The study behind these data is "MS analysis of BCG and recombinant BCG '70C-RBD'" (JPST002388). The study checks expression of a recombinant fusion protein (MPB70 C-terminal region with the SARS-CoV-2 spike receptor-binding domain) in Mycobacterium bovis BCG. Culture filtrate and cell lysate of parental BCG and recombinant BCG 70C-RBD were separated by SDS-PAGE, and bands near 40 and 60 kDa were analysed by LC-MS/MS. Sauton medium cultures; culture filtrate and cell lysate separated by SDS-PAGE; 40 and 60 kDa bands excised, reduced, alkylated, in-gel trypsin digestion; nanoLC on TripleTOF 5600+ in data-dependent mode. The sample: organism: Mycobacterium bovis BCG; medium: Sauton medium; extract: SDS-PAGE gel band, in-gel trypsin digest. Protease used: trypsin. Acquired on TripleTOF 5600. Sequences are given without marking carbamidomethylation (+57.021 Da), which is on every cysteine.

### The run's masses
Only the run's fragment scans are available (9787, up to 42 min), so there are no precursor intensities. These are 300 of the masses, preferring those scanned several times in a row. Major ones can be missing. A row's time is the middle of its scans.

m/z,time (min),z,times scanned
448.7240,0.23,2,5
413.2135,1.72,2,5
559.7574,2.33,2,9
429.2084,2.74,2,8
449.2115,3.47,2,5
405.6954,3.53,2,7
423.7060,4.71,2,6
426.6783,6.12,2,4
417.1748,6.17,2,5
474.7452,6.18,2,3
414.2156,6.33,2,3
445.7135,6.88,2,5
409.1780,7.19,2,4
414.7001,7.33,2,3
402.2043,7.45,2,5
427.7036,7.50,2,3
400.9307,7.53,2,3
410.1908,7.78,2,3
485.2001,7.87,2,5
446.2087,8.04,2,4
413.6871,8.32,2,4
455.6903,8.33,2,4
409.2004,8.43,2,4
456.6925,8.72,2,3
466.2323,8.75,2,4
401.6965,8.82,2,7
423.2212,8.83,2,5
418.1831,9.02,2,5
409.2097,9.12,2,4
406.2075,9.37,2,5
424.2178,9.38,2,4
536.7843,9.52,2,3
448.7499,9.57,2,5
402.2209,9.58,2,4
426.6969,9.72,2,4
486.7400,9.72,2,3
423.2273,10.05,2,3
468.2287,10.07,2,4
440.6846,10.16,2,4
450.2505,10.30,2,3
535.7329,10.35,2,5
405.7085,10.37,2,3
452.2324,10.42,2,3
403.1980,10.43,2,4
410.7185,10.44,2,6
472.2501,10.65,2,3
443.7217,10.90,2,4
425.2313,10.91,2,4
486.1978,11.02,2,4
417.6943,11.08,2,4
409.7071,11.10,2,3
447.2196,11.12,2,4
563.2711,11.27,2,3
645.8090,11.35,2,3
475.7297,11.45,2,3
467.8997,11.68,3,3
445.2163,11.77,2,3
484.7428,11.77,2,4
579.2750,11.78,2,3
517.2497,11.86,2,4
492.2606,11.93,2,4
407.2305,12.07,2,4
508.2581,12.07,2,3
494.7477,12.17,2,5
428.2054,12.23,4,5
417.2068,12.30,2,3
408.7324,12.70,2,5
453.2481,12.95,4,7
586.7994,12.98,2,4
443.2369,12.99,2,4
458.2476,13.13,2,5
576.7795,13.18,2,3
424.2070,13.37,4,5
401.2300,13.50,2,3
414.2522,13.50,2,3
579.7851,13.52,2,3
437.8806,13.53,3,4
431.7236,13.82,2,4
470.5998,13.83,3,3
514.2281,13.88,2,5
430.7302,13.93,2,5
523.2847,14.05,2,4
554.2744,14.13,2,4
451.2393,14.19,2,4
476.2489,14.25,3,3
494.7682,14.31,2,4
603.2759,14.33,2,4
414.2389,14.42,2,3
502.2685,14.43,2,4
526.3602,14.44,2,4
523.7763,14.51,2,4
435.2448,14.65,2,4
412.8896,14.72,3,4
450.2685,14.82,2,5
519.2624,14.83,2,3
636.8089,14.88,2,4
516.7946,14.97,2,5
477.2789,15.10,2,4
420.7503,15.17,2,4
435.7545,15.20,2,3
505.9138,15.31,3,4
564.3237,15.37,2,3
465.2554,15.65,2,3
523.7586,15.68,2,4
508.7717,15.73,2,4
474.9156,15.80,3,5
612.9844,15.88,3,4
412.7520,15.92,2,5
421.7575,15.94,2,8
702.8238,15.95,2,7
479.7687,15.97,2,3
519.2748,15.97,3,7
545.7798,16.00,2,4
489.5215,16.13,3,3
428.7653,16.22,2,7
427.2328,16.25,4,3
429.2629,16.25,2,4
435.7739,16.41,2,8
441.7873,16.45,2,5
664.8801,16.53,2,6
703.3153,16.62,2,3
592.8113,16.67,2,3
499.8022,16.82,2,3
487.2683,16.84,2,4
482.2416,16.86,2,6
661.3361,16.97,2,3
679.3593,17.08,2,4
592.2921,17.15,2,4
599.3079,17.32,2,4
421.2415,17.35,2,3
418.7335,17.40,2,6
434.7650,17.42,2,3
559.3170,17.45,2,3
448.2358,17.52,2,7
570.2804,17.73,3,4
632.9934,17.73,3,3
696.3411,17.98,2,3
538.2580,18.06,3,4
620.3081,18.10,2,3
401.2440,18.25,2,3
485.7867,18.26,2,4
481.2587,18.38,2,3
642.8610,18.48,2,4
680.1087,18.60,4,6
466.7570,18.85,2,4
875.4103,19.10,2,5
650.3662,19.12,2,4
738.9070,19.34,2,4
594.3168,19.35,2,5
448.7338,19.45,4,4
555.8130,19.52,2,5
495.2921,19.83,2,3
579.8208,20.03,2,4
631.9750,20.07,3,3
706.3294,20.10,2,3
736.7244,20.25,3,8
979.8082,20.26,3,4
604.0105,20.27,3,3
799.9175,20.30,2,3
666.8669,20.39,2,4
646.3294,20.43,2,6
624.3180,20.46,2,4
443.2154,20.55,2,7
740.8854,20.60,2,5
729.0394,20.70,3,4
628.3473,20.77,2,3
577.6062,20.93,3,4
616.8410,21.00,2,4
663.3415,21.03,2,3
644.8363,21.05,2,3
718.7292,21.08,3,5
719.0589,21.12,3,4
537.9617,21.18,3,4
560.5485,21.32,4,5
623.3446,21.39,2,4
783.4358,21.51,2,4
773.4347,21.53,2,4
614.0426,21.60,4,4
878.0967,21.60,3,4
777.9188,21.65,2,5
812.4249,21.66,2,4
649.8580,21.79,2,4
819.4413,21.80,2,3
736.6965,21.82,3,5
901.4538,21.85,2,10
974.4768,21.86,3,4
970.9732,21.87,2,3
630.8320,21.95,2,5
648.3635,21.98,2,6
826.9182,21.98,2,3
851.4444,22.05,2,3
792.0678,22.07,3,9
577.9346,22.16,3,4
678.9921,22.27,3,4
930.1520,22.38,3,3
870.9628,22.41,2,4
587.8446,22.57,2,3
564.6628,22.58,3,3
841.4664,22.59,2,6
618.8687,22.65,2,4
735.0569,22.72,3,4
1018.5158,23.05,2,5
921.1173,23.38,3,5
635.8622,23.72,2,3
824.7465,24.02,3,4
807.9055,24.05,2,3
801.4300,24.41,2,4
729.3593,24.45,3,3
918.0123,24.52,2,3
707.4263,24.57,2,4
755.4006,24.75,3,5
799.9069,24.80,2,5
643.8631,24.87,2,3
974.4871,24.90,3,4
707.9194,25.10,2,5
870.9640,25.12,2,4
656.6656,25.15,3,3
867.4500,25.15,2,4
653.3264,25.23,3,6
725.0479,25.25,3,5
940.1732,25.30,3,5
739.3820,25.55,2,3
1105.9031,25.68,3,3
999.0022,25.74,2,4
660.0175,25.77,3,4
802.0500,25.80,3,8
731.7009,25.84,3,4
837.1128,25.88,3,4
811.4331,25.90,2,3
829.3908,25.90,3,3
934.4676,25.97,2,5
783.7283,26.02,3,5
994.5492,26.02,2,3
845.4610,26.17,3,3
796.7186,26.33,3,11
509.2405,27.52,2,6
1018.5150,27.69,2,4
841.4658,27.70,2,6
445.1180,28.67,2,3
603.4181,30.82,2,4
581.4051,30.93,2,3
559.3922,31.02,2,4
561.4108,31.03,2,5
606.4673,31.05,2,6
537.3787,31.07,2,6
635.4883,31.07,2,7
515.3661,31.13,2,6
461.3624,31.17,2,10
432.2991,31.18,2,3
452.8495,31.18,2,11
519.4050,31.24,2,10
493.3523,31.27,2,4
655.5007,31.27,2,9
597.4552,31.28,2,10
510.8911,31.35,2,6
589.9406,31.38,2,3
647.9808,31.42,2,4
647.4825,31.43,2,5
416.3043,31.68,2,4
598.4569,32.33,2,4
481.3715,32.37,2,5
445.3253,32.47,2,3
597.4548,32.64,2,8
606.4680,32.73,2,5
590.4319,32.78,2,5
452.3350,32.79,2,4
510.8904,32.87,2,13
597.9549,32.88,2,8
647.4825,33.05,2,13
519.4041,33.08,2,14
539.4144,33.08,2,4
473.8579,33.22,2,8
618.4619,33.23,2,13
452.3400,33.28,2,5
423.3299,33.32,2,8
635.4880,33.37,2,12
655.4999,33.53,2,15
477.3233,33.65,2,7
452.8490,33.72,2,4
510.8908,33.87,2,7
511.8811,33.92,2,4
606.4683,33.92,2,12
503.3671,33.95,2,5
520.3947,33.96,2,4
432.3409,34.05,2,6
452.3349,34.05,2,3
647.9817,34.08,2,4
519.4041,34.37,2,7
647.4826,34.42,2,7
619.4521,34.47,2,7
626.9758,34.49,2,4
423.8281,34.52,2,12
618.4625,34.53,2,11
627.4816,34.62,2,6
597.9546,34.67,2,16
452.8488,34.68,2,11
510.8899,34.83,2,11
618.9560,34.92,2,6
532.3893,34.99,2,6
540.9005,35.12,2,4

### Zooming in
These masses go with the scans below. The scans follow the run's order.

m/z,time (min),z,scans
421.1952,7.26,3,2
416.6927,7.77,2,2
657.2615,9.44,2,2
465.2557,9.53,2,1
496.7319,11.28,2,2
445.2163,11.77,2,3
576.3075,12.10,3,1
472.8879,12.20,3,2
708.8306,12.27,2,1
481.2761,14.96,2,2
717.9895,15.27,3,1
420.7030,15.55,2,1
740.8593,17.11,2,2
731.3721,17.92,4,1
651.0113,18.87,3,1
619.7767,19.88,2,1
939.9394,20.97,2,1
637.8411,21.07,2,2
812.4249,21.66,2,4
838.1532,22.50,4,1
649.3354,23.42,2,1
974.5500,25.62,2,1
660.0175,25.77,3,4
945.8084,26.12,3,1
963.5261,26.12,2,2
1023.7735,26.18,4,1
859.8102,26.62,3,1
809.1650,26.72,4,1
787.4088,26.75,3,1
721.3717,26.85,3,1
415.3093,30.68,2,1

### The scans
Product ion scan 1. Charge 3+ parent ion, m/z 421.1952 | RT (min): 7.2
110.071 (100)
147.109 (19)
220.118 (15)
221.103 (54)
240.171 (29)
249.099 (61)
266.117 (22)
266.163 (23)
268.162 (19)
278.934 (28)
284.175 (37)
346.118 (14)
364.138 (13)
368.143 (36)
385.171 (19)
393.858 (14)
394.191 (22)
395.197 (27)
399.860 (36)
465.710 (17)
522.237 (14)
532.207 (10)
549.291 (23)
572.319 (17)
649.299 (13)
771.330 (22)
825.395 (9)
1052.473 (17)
Peak labels: 147.109 [y1], 284.175 [y2], 549.291 [y4], 465.710 [y7(2+)], 522.237 [y8(2+)], 266.163 [y2-18], 395.197 [y3-17], 268.162 [b3-64], 649.299 [b6-64], 399.860 [prec-64(3+)], 110.071 [Imm-H]
Peptide candidates:
- M[Oxidation]AIDEHHQHK - near certain, 99%

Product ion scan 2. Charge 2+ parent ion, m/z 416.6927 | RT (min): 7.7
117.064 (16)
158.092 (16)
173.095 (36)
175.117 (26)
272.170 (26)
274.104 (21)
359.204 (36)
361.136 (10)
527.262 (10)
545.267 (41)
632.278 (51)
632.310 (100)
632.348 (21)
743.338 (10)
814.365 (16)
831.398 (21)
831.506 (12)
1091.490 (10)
Peak labels: 175.117 [y1], 272.170 [y2], 359.204 [y3], 545.267 [y5], 632.310 [y6], 158.092 [y1-17], 527.262 [y5-18], 743.338 [y7-18], 173.095 [a2], 274.104 [int. ESG], 361.136 [int. SGES]
Peptide candidates:
- AESGESPR - near certain, 99%

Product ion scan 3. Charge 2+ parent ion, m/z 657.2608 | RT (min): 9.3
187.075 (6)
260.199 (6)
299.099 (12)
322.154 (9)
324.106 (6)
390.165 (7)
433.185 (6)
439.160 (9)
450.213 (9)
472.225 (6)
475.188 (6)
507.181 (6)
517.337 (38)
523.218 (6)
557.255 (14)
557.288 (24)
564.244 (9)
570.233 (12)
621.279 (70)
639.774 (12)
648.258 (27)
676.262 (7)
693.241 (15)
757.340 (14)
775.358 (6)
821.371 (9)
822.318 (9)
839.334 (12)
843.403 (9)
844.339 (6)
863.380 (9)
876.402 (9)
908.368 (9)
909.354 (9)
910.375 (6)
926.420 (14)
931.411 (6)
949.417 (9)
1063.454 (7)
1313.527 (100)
Peak labels: 322.154 [y2], 450.213 [y3], 564.244 [y4], 621.279 [y5], 839.334 [y6], 187.075 [b2], 475.188 [b6], 693.241 [b7], 433.185 [y3-17], 775.358 [y6-64], 822.318 [y6-17], 908.368 [y7-18], 909.354 [y7-17], 949.417 [y8-64], 1063.454 [y10-64], 648.258 [prec-18(2+)], 1313.527 [prec]
Peptide candidates:
- ADGGSSW[Dioxidation]GNQM[Oxidation]R - very likely, 90%

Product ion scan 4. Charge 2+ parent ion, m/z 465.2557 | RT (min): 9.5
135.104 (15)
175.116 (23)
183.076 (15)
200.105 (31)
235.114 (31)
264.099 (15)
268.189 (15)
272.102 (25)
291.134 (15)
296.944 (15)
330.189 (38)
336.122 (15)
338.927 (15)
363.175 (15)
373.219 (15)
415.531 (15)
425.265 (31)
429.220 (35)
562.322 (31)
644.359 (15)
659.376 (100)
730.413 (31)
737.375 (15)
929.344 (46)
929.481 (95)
Peak labels: 175.116 [y1], 425.265 [y3], 562.322 [y4], 659.376 [y5], 330.189 [y5(2+)], 730.413 [y6], 200.105 [b2], 183.076 [b2-17], 737.375 [b7-18]
Peptide candidates:
- AQAPHIHR - near certain, 99%

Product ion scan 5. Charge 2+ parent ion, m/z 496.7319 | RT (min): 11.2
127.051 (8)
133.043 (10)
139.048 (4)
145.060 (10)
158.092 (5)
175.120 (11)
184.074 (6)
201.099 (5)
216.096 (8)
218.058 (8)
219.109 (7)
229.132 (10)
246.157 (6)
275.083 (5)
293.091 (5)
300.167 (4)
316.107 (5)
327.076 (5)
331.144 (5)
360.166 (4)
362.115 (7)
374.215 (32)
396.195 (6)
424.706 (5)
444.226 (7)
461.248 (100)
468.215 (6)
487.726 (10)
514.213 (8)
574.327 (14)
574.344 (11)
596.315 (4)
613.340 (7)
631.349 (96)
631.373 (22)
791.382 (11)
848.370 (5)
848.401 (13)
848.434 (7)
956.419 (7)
Peak labels: 175.120 [y1], 246.157 [y2], 374.215 [y4], 461.248 [y5], 574.327 [y6], 631.349 [y7], 791.382 [y8], 396.195 [y8(2+)], 848.401 [y9], 424.706 [y9(2+)], 468.215 [y10(2+)], 145.060 [b2], 362.115 [b4], 158.092 [y1-17], 229.132 [y2-17], 300.167 [y3-17], 444.226 [y5-17], 613.340 [y7-18], 127.051 [b2-18], 184.074 [b3-18], 514.213 [b6-18], 487.726 [prec-18(2+)], 216.096 [int. SGA], 218.058 [int. GC], 275.083 [int. GCG], 331.144 [int. CGL], 133.043 [Imm-C(cam)]
Peptide candidates:
- GSGCGLSGAAR - near certain, 99%

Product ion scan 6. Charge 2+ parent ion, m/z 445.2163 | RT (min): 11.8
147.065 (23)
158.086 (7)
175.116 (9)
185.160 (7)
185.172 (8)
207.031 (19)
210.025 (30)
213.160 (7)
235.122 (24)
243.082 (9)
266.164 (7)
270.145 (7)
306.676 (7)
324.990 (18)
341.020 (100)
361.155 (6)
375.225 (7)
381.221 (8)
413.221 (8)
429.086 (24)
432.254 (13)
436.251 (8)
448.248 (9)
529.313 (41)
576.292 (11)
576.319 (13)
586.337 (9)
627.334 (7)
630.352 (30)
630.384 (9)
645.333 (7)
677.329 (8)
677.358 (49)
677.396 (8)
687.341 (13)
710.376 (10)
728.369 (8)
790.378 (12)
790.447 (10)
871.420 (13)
Peak labels: no assignments
Peptide candidates: unknown

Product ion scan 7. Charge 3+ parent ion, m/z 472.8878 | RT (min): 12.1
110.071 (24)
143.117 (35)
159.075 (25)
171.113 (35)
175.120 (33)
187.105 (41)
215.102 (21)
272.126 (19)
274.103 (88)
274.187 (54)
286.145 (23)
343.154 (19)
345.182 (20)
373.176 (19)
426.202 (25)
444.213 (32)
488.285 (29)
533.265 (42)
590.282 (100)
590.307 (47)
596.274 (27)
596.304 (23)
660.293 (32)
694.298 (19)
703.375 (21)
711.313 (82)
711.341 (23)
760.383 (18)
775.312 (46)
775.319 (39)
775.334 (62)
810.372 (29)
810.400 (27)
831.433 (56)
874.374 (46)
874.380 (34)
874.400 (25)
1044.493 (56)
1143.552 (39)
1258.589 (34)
Peak labels: 175.120 [y1], 660.293 [y6], 775.312 [y7], 874.380 [y8], 1044.493 [y10], 1143.552 [y11], 1258.589 [y12], 159.075 [b2], 274.103 [b3], 373.176 [b4], 444.213 [b5], 711.313 [y7-64], 426.202 [b5-18], 345.182 [a4], 272.126 [int. GDV], 286.145 [int. DVA], 110.071 [Imm-H]
Peptide candidates:
- TGDVAVVDGSGM[Oxidation]HR - near certain, 99%

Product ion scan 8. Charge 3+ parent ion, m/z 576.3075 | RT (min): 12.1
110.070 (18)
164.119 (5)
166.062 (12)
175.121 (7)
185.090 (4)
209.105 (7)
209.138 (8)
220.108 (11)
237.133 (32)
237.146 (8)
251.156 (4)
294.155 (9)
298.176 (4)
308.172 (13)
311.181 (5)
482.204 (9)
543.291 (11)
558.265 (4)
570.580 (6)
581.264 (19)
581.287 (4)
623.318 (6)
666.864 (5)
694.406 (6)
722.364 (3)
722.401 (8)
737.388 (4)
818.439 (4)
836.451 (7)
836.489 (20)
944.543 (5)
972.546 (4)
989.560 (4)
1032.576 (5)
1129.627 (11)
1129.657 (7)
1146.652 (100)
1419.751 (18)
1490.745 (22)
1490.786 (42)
Peak labels: 175.121 [y1], 836.489 [y7], 1146.652 [y10], 666.864 [y12(2+)], 1419.751 [y13], 1490.786 [y14], 543.291 [y15(3+)], 237.133 [b2], 308.172 [b3], 581.264 [b6], 311.181 [y5-17(2+)], 722.401 [y6-17], 1032.576 [y9-17], 1129.627 [y10-17], 737.388 [y14-17(2+)], 209.138 [a2], 209.105 [int. HA], 251.156 [int. HL], 623.318 [int. PGRPTN], 110.070 [Imm-H]
Peptide candidates:
- VHASADPGRPTNVHLR - very likely, 90%

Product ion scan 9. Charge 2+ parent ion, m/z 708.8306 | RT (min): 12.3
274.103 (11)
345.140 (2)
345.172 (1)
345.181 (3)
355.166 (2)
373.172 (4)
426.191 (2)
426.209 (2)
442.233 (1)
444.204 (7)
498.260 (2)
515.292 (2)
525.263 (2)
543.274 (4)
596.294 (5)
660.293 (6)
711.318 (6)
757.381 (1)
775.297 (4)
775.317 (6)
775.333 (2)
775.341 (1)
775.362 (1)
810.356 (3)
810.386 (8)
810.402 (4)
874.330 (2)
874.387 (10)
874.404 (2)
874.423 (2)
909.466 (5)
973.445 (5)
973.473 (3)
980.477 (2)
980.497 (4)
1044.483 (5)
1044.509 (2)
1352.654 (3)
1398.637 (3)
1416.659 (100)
Same neutral mass as scan 7, at another charge and at about the same time. Recurring here: that scan's b3, b4, b5, y6, y7, y8 and y10.
Peak labels: 660.293 [y6], 775.317 [y7], 874.387 [y8], 973.445 [y9], 1044.483 [y10], 274.103 [b3], 373.172 [b4], 444.204 [b5], 543.274 [b6], 757.381 [b8], 596.294 [y6-64], 711.318 [y7-64], 810.386 [y8-64], 909.466 [y9-64], 980.497 [y10-64], 355.166 [b4-18], 426.191 [b5-18], 525.263 [b6-18], 345.181 [a4], 1416.659 [prec]
Peptide candidates:
- TGDVAVVDGSGM[Oxidation]HR - very likely, 90%

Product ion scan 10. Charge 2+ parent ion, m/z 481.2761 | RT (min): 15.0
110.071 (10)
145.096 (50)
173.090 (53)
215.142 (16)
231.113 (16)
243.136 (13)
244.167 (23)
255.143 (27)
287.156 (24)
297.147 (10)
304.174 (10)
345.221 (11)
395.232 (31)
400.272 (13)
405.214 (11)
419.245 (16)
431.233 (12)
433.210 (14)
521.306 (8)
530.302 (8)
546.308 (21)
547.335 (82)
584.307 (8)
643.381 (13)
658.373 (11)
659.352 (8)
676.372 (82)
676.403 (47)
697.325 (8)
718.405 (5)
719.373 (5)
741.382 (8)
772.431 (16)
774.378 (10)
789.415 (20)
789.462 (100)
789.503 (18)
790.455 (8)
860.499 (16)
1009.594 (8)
Peak labels: 244.167 [y2], 400.272 [y3], 547.335 [y4], 676.372 [y5], 789.462 [y6], 395.232 [y6(2+)], 860.499 [y7], 173.090 [b2], 718.405 [b6], 530.302 [y4-17], 658.373 [y5-18], 659.352 [y5-17], 772.431 [y6-17], 145.096 [a2], 215.142 [int. LE-28], 243.136 [int. LE], 304.174 [int. FR], 546.308 [int. LEFR], 790.455 [y6 iso1]
Peptide candidates:
- TALEFRPK - near certain, 99%

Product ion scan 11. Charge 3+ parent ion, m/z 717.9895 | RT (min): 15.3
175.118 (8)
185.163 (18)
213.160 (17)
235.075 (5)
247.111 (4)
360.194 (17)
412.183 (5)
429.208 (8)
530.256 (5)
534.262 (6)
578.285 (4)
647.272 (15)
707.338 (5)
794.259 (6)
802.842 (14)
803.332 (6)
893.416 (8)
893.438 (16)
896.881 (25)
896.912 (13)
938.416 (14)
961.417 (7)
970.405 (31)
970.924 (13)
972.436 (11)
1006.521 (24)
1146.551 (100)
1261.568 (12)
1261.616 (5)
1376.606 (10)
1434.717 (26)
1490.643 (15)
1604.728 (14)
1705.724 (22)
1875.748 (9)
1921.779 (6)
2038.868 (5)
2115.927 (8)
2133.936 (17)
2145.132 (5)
Peak labels: 175.118 [y1], 534.262 [y4], 1146.551 [y10], 1261.568 [y11], 1376.606 [y12], 1490.643 [y13], 802.842 [y14(2+)], 1705.724 [y15], 896.881 [y16(2+)], 970.405 [y17(2+)], 647.272 [y17(3+)], 2038.868 [y18], 213.160 [b2], 360.194 [b3], 961.417 [y8-17], 1921.779 [y17-18], 938.416 [y17-64(2+)], 429.208 [b4-18], 530.256 [b5-18], 185.163 [a2], 235.075 [int. M[Oxidation]S], 247.111 [int. VM[Oxidation]], 803.332 [y14(2+) iso1]
Peptide candidates:
- IVM[Oxidation]STNNDDPAGACRPFDR - near certain, 99%

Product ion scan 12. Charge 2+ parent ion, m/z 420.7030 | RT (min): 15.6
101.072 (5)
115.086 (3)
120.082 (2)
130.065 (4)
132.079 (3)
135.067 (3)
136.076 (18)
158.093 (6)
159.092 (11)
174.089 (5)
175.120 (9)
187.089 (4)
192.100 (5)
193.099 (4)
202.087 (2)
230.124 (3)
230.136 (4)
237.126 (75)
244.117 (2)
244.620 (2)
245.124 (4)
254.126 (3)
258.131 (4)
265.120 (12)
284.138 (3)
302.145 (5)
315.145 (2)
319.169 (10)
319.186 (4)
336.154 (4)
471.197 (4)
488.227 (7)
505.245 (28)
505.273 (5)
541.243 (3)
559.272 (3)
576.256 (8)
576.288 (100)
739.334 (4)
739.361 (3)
Peak labels: 175.120 [y1], 319.169 [y3], 505.245 [y4], 576.288 [y5], 739.361 [y6], 265.120 [b2], 336.154 [b3], 158.093 [y1-17], 245.124 [y2-17], 302.145 [y3-17], 488.227 [y4-17], 244.117 [y4-18(2+)], 244.620 [y4-17(2+)], 559.272 [y5-17], 237.126 [a2], 315.145 [int. AWG], 136.076 [Imm-Y], 159.092 [Imm-W]
Peptide candidates:
- TYAWGSR - near certain, 99%

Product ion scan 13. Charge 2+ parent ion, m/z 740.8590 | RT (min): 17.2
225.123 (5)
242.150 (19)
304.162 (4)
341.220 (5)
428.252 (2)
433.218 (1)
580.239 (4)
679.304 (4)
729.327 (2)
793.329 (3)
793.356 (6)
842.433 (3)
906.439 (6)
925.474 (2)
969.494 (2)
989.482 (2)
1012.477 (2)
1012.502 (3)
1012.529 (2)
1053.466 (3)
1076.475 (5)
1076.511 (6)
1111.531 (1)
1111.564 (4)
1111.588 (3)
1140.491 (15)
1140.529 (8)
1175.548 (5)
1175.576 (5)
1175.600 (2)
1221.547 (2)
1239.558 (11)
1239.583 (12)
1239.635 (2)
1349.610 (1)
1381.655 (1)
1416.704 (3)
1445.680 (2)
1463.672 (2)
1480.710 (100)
Peak labels: 304.162 [y2], 580.239 [y4], 679.304 [y5], 793.356 [y6], 906.439 [y7], 1053.466 [y8], 1140.491 [y9], 1239.583 [y10], 242.150 [b2], 341.220 [b3], 428.252 [b4], 842.433 [y7-64], 989.482 [y8-64], 1076.511 [y9-64], 1175.576 [y10-64], 1221.547 [y10-18], 1349.610 [y11-18], 225.123 [b2-17], 1480.710 [prec]
Peptide candidates:
- IQVSM[Oxidation]LNVM[Oxidation]EER - near certain, 99%

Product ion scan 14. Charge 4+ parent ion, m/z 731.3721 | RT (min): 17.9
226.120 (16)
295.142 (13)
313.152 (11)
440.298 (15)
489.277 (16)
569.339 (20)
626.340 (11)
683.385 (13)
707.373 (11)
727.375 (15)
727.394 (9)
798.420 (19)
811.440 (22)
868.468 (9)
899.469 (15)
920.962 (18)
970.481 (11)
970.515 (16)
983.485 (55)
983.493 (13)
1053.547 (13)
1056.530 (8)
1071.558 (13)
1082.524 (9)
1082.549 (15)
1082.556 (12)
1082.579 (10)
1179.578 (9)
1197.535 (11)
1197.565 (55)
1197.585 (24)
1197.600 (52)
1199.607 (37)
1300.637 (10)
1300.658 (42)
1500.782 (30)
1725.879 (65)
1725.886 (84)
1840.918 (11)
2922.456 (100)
Peak labels: 489.277 [y5], 626.340 [y6], 727.375 [y7], 798.420 [y8], 899.469 [y9], 970.515 [y10], 1071.558 [y11], 1199.607 [y13], 1300.658 [y14], 707.373 [y15(2+)], 1500.782 [y16], 1725.886 [y18], 1840.918 [y19], 920.962 [y19(2+)], 970.481 [y20(2+)], 1056.530 [y22(2+)], 440.298 [b4], 569.339 [b5], 683.385 [b6], 811.440 [b7], 868.468 [b8], 983.493 [b9], 1082.556 [b10], 1197.585 [b11], 1053.547 [y11-18], 1179.578 [b11-18], 2922.456 [prec], 226.120 [int. PQ], 295.142 [int. PQS-18], 313.152 [int. PQS]
Peptide candidates:
- RLGLENQGDVDPQSITGATATATHGTGVR - near certain, 99%

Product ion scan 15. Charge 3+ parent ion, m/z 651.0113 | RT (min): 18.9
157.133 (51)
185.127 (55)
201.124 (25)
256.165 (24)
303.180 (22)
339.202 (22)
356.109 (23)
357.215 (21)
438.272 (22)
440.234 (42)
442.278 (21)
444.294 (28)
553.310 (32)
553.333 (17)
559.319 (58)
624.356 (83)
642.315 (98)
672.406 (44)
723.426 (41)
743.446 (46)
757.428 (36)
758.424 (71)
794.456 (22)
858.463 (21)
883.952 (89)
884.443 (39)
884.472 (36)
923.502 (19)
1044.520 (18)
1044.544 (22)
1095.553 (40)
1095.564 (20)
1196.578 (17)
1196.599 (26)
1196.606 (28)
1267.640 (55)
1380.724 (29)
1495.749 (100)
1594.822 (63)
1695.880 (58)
Peak labels: 303.180 [y2], 440.234 [y3], 624.356 [y5], 723.426 [y6], 794.456 [y7], 923.502 [y8], 1095.553 [y10], 1196.599 [y11], 1267.640 [y12], 1380.724 [y13], 1495.749 [y14], 1594.822 [y15], 1695.880 [y16], 883.952 [y17(2+)], 185.127 [b2], 256.165 [b3], 357.215 [b4], 339.202 [b4-18], 438.272 [b5-18], 157.133 [a2], 201.124 [int. TV], 884.443 [y17(2+) iso1]
Peptide candidates:
- ALATVDLATGDEAVAIHQR - near certain, 99%

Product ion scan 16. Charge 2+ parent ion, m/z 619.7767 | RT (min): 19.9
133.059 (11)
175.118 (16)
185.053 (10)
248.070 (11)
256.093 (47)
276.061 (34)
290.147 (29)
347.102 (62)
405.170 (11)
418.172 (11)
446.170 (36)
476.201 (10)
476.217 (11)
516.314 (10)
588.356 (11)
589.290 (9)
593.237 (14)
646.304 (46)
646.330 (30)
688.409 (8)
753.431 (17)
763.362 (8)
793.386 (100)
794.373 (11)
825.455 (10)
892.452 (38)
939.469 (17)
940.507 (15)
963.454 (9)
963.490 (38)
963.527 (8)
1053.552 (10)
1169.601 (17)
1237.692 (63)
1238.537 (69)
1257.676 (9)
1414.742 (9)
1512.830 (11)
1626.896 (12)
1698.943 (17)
Peak labels: 175.118 [y1], 290.147 [y2], 405.170 [y3], 476.217 [y4], 589.290 [y5], 646.304 [y6], 793.386 [y7], 892.452 [y8], 963.490 [y9], 276.061 [b2], 347.102 [b3], 446.170 [b4], 593.237 [b5], 248.070 [a2], 418.172 [a4], 1238.537 [prec]
Peptide candidates:
- DCAVFGLADDR - near certain, 99%

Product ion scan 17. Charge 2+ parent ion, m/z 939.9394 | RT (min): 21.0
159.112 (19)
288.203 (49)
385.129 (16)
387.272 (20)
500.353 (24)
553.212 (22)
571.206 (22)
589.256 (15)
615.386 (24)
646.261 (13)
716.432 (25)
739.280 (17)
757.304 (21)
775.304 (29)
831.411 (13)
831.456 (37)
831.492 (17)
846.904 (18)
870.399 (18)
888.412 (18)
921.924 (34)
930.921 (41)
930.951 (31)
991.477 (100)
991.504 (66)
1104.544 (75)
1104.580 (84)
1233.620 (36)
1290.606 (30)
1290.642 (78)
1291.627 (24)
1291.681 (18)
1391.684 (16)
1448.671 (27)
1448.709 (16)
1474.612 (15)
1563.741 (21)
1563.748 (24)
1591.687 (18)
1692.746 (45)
Peak labels: 288.203 [y2], 387.272 [y3], 500.353 [y4], 615.386 [y5], 716.432 [y6], 831.456 [y7], 991.477 [y8], 1104.580 [y9], 1233.620 [y10], 1290.642 [y11], 1391.684 [y12], 1448.709 [y13], 1563.741 [y14], 1692.746 [y15], 846.904 [y15(2+)], 589.256 [b6], 646.261 [b7], 775.304 [b8], 888.412 [b9], 1591.687 [b15], 757.304 [b8-18], 870.399 [b9-18], 1474.612 [b14-18], 159.112 [a2], 930.921 [prec-18(2+)], 1291.627 [y11 iso1]
Peptide candidates:
- SVEDGTGELCDTDLVLR - near certain, 99%

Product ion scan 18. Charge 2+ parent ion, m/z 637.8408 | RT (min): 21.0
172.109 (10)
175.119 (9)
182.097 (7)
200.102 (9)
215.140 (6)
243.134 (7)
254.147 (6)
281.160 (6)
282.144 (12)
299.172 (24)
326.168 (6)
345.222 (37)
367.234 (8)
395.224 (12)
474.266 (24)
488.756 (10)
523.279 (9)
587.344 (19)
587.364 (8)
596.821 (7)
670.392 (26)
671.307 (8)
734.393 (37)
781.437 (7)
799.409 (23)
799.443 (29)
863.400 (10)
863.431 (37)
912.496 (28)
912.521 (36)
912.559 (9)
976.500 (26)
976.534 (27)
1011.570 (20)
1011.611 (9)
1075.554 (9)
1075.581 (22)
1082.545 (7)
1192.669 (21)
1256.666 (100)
Peak labels: 175.119 [y1], 345.222 [y3], 474.266 [y4], 587.344 [y5], 734.393 [y6], 863.431 [y7], 976.500 [y8], 488.756 [y8(2+)], 1075.581 [y9], 200.102 [b2], 299.172 [b3], 670.392 [y6-64], 912.521 [y8-64], 1011.570 [y9-64], 182.097 [b2-18], 281.160 [b3-18], 282.144 [b3-17], 395.224 [b4-17], 523.279 [b5-18], 671.307 [b6-17], 1082.545 [b10-18], 172.109 [a2], 215.140 [int. LE-28], 243.134 [int. LE]
Peptide candidates:
- QAVLEM[Oxidation]LEGIR - near certain, 99%

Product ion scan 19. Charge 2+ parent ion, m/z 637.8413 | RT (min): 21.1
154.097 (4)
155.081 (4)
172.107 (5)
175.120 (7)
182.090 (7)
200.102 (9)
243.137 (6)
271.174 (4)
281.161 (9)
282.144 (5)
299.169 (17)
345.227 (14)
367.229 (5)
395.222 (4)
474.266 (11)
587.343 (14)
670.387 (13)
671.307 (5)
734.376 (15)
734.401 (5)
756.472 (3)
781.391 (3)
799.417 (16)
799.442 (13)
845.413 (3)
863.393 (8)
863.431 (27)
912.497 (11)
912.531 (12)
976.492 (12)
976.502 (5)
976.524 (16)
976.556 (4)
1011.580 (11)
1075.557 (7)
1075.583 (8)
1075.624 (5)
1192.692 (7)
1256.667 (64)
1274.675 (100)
Same precursor as scan 18 and at about the same time. Recurring here: that scan's b3, y1, y3, y4, y5, y6, y7 and y9.
Peak labels: 175.120 [y1], 345.227 [y3], 474.266 [y4], 587.343 [y5], 734.376 [y6], 863.431 [y7], 976.524 [y8], 1075.583 [y9], 200.102 [b2], 299.169 [b3], 670.387 [y6-64], 799.442 [y7-64], 845.413 [y7-18], 1011.580 [y9-64], 182.090 [b2-18], 281.161 [b3-18], 282.144 [b3-17], 395.222 [b4-17], 671.307 [b6-17], 172.107 [a2], 271.174 [a3], 1274.675 [prec]
Peptide candidates:
- QAVLEM[Oxidation]LEGIR - near certain, 99%

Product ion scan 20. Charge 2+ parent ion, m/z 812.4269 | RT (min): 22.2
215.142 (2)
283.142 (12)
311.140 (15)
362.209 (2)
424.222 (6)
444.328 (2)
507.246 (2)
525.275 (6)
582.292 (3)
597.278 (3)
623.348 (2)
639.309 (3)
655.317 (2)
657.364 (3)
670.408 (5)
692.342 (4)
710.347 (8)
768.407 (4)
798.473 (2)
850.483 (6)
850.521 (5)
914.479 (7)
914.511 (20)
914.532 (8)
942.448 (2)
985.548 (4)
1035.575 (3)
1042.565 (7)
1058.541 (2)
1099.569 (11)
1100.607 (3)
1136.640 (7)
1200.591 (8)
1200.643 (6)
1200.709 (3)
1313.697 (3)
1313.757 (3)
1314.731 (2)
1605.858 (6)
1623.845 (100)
Peak labels: 444.328 [y4], 670.408 [y6], 914.511 [y8], 985.548 [y9], 1042.565 [y10], 1099.569 [y11], 1200.643 [y12], 1313.697 [y13], 657.364 [y13(2+)], 311.140 [b2], 424.222 [b3], 525.275 [b4], 582.292 [b5], 639.309 [b6], 710.347 [b7], 1035.575 [y11-64], 1136.640 [y12-64], 507.246 [b4-18], 692.342 [b7-18], 283.142 [a2], 1623.845 [prec], 362.209 [int. FIT], 655.317 [int. PM[Oxidation]PEAL]
Peptide candidates:
- YFITGGAPM[Oxidation]PEALIK - near certain, 99%

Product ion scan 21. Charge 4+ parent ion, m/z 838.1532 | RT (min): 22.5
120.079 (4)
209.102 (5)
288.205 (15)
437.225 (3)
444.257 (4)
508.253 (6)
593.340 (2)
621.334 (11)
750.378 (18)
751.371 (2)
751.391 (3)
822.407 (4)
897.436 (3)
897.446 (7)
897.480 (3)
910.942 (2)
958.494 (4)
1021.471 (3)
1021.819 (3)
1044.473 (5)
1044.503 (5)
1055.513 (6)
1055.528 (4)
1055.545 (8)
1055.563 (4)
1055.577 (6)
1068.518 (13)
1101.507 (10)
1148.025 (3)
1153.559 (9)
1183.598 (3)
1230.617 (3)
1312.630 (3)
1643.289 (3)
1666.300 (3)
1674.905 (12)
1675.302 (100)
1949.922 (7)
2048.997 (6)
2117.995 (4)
Peak labels: 288.205 [y2], 958.494 [y8], 1055.545 [y9], 1183.598 [y11], 1312.630 [y12], 910.942 [y16(2+)], 1949.922 [y17], 2048.997 [y18], 1068.518 [y19(2+)], 1153.559 [y21(2+)], 209.102 [b2], 437.225 [b4], 508.253 [b5], 621.334 [b6], 750.378 [b7], 897.446 [b8], 1044.473 [b9], 1101.507 [b10], 1148.025 [b21(2+)], 1021.471 [b28(3+)], 2117.995 [y19-18], 593.340 [a6], 1675.302 [prec(2+)], 120.079 [Imm-F], 751.371 [b7 iso1], 751.391 [b7 iso1], 1021.819 [b28(3+) iso1]
Peptide candidates:
- HAIDALEFM[Oxidation]GISVEFSHHEGAPGQQEIDLR - near certain, 99%

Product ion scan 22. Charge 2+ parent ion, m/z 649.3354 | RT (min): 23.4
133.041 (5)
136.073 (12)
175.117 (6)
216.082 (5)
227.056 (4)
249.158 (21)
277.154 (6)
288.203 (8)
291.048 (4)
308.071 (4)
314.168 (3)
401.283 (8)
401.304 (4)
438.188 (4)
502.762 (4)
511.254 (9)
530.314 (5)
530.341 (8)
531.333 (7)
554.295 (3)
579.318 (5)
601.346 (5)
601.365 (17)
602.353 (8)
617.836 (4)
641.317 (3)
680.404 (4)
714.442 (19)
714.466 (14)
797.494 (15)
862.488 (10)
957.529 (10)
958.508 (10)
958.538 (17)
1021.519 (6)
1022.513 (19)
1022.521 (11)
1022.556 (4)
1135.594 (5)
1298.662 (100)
Peak labels: 175.117 [y1], 288.203 [y2], 401.283 [y3], 530.341 [y4], 601.365 [y5], 714.442 [y6], 1021.519 [y8], 511.254 [y8(2+)], 277.154 [b2], 797.494 [y7-64], 957.529 [y8-64], 502.762 [y8-17(2+)], 249.158 [a2], 314.168 [int. LAE], 133.041 [Imm-C(cam)], 136.073 [Imm-Y]
Peptide candidates:
- YLCM[Oxidation]LAEILR - near certain, 99%

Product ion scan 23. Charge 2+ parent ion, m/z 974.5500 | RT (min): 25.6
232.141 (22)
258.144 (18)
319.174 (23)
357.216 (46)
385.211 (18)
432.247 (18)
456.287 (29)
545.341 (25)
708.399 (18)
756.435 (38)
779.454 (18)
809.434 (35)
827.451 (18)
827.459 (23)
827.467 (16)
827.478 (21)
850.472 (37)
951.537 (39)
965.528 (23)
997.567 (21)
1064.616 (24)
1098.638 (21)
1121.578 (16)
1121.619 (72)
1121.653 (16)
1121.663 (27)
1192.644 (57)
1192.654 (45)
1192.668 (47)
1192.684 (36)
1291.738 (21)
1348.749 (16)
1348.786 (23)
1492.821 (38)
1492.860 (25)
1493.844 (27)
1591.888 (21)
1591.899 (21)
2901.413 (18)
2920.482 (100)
Peak labels: 232.141 [y2], 319.174 [y3], 432.247 [y4], 545.341 [y5], 708.399 [y6], 779.454 [y7], 850.472 [y8], 951.537 [y9], 1064.616 [y10], 1121.619 [y11], 1192.668 [y12], 1291.738 [y13], 1348.749 [y14], 1492.821 [y16], 1591.888 [y17], 258.144 [b3], 357.216 [b4], 456.287 [b5], 756.435 [b9], 827.459 [b10], 997.567 [b12], 1098.638 [b13], 809.434 [b10-18], 965.528 [prec-18(2+)], 1493.844 [y16 iso1]
Peptide candidates:
- SVAVVGSGVAGLTAAYILSGR - near certain, 99%

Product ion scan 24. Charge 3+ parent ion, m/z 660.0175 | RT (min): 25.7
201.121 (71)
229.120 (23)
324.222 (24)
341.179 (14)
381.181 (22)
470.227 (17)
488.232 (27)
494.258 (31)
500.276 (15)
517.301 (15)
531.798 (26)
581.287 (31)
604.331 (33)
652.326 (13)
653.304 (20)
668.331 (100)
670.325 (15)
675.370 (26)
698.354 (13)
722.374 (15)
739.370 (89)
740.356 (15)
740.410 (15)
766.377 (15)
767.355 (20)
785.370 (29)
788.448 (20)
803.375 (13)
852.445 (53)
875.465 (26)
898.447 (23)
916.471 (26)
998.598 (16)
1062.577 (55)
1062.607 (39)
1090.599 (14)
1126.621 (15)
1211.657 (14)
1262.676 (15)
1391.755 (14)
Peak labels: 381.181 [y3], 494.258 [y4], 581.287 [y5], 668.331 [y6], 739.370 [y7], 852.445 [y8], 1062.577 [y10], 531.798 [y10(2+)], 1262.676 [y12], 1391.755 [y13], 875.465 [y17(2+)], 229.120 [b2], 488.232 [b5], 803.375 [b8], 916.471 [b9], 1126.621 [b11], 517.301 [y5-64], 604.331 [y6-64], 675.370 [y7-64], 788.448 [y8-64], 998.598 [y10-64], 470.227 [b5-18], 698.354 [b7-18], 785.370 [b8-18], 898.447 [b9-18], 201.121 [a2], 324.222 [int. LPL]
Peptide candidates:
- DITGTVESLPLIASSIM[Oxidation]SK - near certain, 99%

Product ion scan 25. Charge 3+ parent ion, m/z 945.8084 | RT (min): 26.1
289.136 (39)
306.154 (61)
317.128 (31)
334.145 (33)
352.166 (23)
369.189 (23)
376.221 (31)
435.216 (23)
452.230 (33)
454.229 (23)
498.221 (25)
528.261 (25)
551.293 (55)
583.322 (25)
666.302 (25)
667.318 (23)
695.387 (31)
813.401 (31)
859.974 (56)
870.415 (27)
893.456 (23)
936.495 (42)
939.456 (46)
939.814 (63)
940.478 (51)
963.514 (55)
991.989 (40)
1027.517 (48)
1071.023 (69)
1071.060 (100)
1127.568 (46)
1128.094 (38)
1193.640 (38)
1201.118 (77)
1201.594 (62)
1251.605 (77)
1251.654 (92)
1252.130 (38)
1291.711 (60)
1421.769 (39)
Peak labels: 813.401 [y14(2+)], 991.989 [y17(2+)], 1027.517 [y18(2+)], 1071.023 [y19(2+)], 1127.568 [y20(2+)], 1201.118 [y21(2+)], 1251.654 [y22(2+)], 334.145 [b2], 435.216 [b3], 583.322 [y10-18(2+)], 306.154 [a2], 939.814 [prec-18(3+)]
Peptide candidates:
- WFTFLSADELAELEQATAQRPQQR - very likely, 90%

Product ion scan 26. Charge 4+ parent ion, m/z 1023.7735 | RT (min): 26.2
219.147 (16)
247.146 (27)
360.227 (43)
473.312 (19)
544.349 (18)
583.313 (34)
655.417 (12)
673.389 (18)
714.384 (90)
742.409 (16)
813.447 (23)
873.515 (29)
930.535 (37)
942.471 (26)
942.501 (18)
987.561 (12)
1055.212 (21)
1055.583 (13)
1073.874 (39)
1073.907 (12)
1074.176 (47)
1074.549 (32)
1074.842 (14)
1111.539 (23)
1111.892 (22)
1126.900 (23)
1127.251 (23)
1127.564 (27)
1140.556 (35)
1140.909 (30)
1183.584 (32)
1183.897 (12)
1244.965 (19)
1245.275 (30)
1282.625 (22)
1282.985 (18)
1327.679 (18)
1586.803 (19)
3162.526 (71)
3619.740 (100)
Peak labels: 714.384 [y6], 813.447 [y7], 942.501 [y8], 1055.583 [y9], 1327.679 [y12], 1586.803 [y15], 1282.625 [y24(2+)], 3162.526 [y30], 1073.874 [y31(3+)], 1111.539 [y32(3+)], 1140.556 [y33(3+)], 1183.584 [y34(3+)], 3619.740 [y35], 1244.965 [y36(3+)], 247.146 [b2], 360.227 [b3], 473.312 [b4], 544.349 [b5], 673.389 [b6], 873.515 [b8], 930.535 [b9], 987.561 [b10], 1126.900 [b33(3+)], 583.313 [y10-18(2+)], 742.409 [b7-18], 219.147 [a2], 1111.892 [y32(3+) iso1], 1127.251 [b33(3+) iso1], 1140.909 [y33(3+) iso1]
Peptide candidates:
- VFILAESLGGVESLIEHPSAM[Oxidation]THASTAGSQLEVPDDLVR - very likely, 90%

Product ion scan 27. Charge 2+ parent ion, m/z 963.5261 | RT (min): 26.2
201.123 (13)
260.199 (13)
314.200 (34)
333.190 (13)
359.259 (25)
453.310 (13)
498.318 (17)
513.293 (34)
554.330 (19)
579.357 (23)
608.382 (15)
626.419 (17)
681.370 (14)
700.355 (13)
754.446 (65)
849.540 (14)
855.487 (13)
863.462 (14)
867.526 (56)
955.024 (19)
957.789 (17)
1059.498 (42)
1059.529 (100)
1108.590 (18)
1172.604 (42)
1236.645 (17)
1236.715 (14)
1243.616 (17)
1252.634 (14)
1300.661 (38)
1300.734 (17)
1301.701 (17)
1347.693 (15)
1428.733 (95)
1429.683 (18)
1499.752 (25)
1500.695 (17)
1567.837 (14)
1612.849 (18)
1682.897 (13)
Peak labels: 260.199 [y2], 359.259 [y3], 579.357 [y5], 855.487 [y7], 1059.529 [y9], 1172.604 [y10], 1243.616 [y11], 1300.661 [y12], 1428.733 [y14], 1499.752 [y15], 1612.849 [y16], 863.462 [y17(2+)], 201.123 [b2], 314.200 [b3], 498.318 [b5], 754.446 [b9], 867.526 [b10], 1347.693 [b14], 1567.837 [b16], 1108.590 [y10-64], 608.382 [b7-18], 849.540 [b10-18], 955.024 [prec-17(2+)]
Peptide candidates:
- SIIIAGAGAIGM[Oxidation]EFGYVLK - near certain, 99%

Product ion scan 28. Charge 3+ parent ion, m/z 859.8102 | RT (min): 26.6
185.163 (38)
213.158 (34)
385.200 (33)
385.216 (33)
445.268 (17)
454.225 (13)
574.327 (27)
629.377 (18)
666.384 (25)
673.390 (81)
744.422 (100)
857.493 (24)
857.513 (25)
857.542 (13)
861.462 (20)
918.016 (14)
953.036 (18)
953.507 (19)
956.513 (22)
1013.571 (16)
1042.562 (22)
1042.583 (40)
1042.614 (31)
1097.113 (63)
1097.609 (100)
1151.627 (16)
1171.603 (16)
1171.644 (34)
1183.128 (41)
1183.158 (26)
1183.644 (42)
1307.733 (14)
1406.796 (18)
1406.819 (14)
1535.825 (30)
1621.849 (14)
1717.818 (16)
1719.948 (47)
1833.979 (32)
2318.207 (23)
Peak labels: 445.268 [y4], 574.327 [y5], 673.390 [y6], 744.422 [y7], 857.513 [y8], 1042.583 [y11], 1171.644 [y12], 956.513 [y18(2+)], 1097.113 [y21(2+)], 1183.128 [y23(2+)], 213.158 [b2], 385.216 [b4], 666.384 [b7], 1013.571 [b10], 1307.733 [b12], 1406.796 [b13], 1535.825 [b14], 1833.979 [b18], 953.036 [b19(2+)], 2318.207 [b23], 185.163 [a2], 629.377 [int. PALPHL], 1097.609 [y21(2+) iso1], 1183.644 [y23(2+) iso1]
Peptide candidates:
- VLGDPALPHLFFVEGGALAVENALK - near certain, 99%

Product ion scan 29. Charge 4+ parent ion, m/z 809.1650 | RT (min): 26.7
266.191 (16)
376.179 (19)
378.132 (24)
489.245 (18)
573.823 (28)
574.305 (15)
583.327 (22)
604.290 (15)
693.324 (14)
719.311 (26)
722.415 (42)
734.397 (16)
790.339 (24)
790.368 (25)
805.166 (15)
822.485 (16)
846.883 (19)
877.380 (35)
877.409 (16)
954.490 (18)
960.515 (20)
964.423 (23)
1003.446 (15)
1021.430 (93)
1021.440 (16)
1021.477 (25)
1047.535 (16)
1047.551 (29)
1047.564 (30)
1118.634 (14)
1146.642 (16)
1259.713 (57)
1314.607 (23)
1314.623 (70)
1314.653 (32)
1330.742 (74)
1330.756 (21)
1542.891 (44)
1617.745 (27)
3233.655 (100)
Peak labels: 376.179 [y3], 604.290 [y5], 719.311 [y6], 790.368 [y7], 877.380 [y8], 964.423 [y9], 1021.440 [y10], 1314.623 [y13], 693.324 [b6], 1047.564 [b9], 1146.642 [b10], 573.823 [b10(2+)], 1259.713 [b11], 1330.742 [b12], 722.415 [b13(2+)], 1542.891 [b14], 822.485 [b15(2+)], 960.515 [b17(2+)], 1003.446 [y10-18], 1118.634 [a10], 3233.655 [prec], 378.132 [int. TM[Oxidation]E]
Peptide candidates:
- DVVQNHLLQVLALVTM[Oxidation]EPPVGSSADDLNDK - near certain, 99%

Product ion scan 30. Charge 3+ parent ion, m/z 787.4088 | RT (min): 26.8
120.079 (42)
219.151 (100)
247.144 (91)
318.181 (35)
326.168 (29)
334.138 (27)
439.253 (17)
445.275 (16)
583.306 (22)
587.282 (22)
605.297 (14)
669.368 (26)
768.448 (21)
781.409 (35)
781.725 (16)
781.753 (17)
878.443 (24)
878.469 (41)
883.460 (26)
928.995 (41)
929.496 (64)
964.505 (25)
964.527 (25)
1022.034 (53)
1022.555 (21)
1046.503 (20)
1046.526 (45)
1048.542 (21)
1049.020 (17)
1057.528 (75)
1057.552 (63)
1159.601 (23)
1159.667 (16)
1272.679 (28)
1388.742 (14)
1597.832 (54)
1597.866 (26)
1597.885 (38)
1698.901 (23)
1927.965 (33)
Peak labels: 445.275 [y4], 669.368 [y6], 768.448 [y7], 883.460 [y8], 1046.526 [y9], 1159.601 [y10], 1272.679 [y11], 1597.866 [y14], 1698.901 [y15], 878.469 [y16(2+)], 928.995 [y17(2+)], 1927.965 [y18], 964.505 [y18(2+)], 1022.034 [y19(2+)], 1057.552 [y20(2+)], 247.144 [b2], 318.181 [b3], 605.297 [b6], 1048.542 [y20-18(2+)], 1049.020 [y20-17(2+)], 587.282 [b6-18], 219.151 [a2], 781.409 [prec-18(3+)], 781.725 [prec-17(3+)], 326.168 [int. PLD], 334.138 [int. FAD], 439.253 [int. PLDL], 120.079 [Imm-F], 781.753 [prec-18(3+) iso1], 929.496 [y17(2+) iso1]
Peptide candidates:
- VFADATGTPLDLLYDVSHNLAK - near certain, 99%

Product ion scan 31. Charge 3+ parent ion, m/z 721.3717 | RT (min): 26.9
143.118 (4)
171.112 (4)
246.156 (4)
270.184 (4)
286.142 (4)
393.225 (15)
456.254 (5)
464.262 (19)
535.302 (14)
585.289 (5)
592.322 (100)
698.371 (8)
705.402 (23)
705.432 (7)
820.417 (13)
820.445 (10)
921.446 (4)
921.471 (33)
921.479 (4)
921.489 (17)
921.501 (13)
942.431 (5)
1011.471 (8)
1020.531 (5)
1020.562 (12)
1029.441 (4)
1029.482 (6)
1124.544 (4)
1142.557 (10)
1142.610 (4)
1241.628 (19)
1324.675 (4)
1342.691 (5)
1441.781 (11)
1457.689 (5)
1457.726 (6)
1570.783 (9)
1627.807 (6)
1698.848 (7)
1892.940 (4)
Peak labels: 246.156 [y2], 393.225 [y3], 464.262 [y4], 535.302 [y5], 592.322 [y6], 705.402 [y7], 820.445 [y8], 921.479 [y9], 1020.562 [y10], 1892.940 [y18], 171.112 [b2], 270.184 [b3], 456.254 [b5], 585.289 [b6], 698.371 [b7], 942.431 [b9], 1029.482 [b10], 1142.557 [b11], 1241.628 [b12], 1342.691 [b13], 1457.689 [b14], 1570.783 [b15], 1627.807 [b16], 1698.848 [b17], 1011.471 [b10-18], 1124.544 [b11-18], 1324.675 [b13-18], 143.118 [a2], 286.142 [int. VGE]
Peptide candidates:
- GLVGEEIDESLVTDLGAAFAR - near certain, 99%

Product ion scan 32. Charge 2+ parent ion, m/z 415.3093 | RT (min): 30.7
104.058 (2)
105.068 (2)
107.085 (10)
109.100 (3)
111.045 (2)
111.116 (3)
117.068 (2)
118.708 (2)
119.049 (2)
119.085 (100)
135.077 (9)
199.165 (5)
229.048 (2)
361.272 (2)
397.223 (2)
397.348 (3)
Peak labels: no assignments
Peptide candidates: unidentified

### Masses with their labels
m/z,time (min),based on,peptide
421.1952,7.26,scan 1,M[Oxidation]AIDEHHQHK
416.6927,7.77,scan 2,AESGESPR
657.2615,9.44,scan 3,ADGGSSW[Dioxidation]GNQM[Oxidation]R
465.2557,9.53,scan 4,AQAPHIHR
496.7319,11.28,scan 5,GSGCGLSGAAR
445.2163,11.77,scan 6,unlabelled
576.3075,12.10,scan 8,VHASADPGRPTNVHLR
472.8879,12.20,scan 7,TGDVAVVDGSGM[Oxidation]HR
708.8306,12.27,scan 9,TGDVAVVDGSGM[Oxidation]HR
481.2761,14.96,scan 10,TALEFRPK
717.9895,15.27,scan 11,IVM[Oxidation]STNNDDPAGACRPFDR
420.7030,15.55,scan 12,TYAWGSR
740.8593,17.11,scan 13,IQVSM[Oxidation]LNVM[Oxidation]EER
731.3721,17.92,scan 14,RLGLENQGDVDPQSITGATATATHGTGVR
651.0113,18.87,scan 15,ALATVDLATGDEAVAIHQR
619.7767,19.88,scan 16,DCAVFGLADDR
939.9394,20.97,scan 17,SVEDGTGELCDTDLVLR
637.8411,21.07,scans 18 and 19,QAVLEM[Oxidation]LEGIR
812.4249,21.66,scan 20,YFITGGAPM[Oxidation]PEALIK
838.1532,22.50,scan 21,HAIDALEFM[Oxidation]GISVEFSHHEGAPGQQEIDLR
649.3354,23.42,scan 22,YLCM[Oxidation]LAEILR
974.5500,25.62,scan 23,SVAVVGSGVAGLTAAYILSGR
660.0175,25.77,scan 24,DITGTVESLPLIASSIM[Oxidation]SK
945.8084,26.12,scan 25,WFTFLSADELAELEQATAQRPQQR
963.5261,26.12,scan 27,SIIIAGAGAIGM[Oxidation]EFGYVLK
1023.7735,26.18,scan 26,VFILAESLGGVESLIEHPSAM[Oxidation]THASTAGSQLEVPDDLVR
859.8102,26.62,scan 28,VLGDPALPHLFFVEGGALAVENALK
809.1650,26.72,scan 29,DVVQNHLLQVLALVTM[Oxidation]EPPVGSSADDLNDK
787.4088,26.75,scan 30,VFADATGTPLDLLYDVSHNLAK
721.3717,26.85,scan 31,GLVGEEIDESLVTDLGAAFAR
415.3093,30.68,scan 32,unlabelled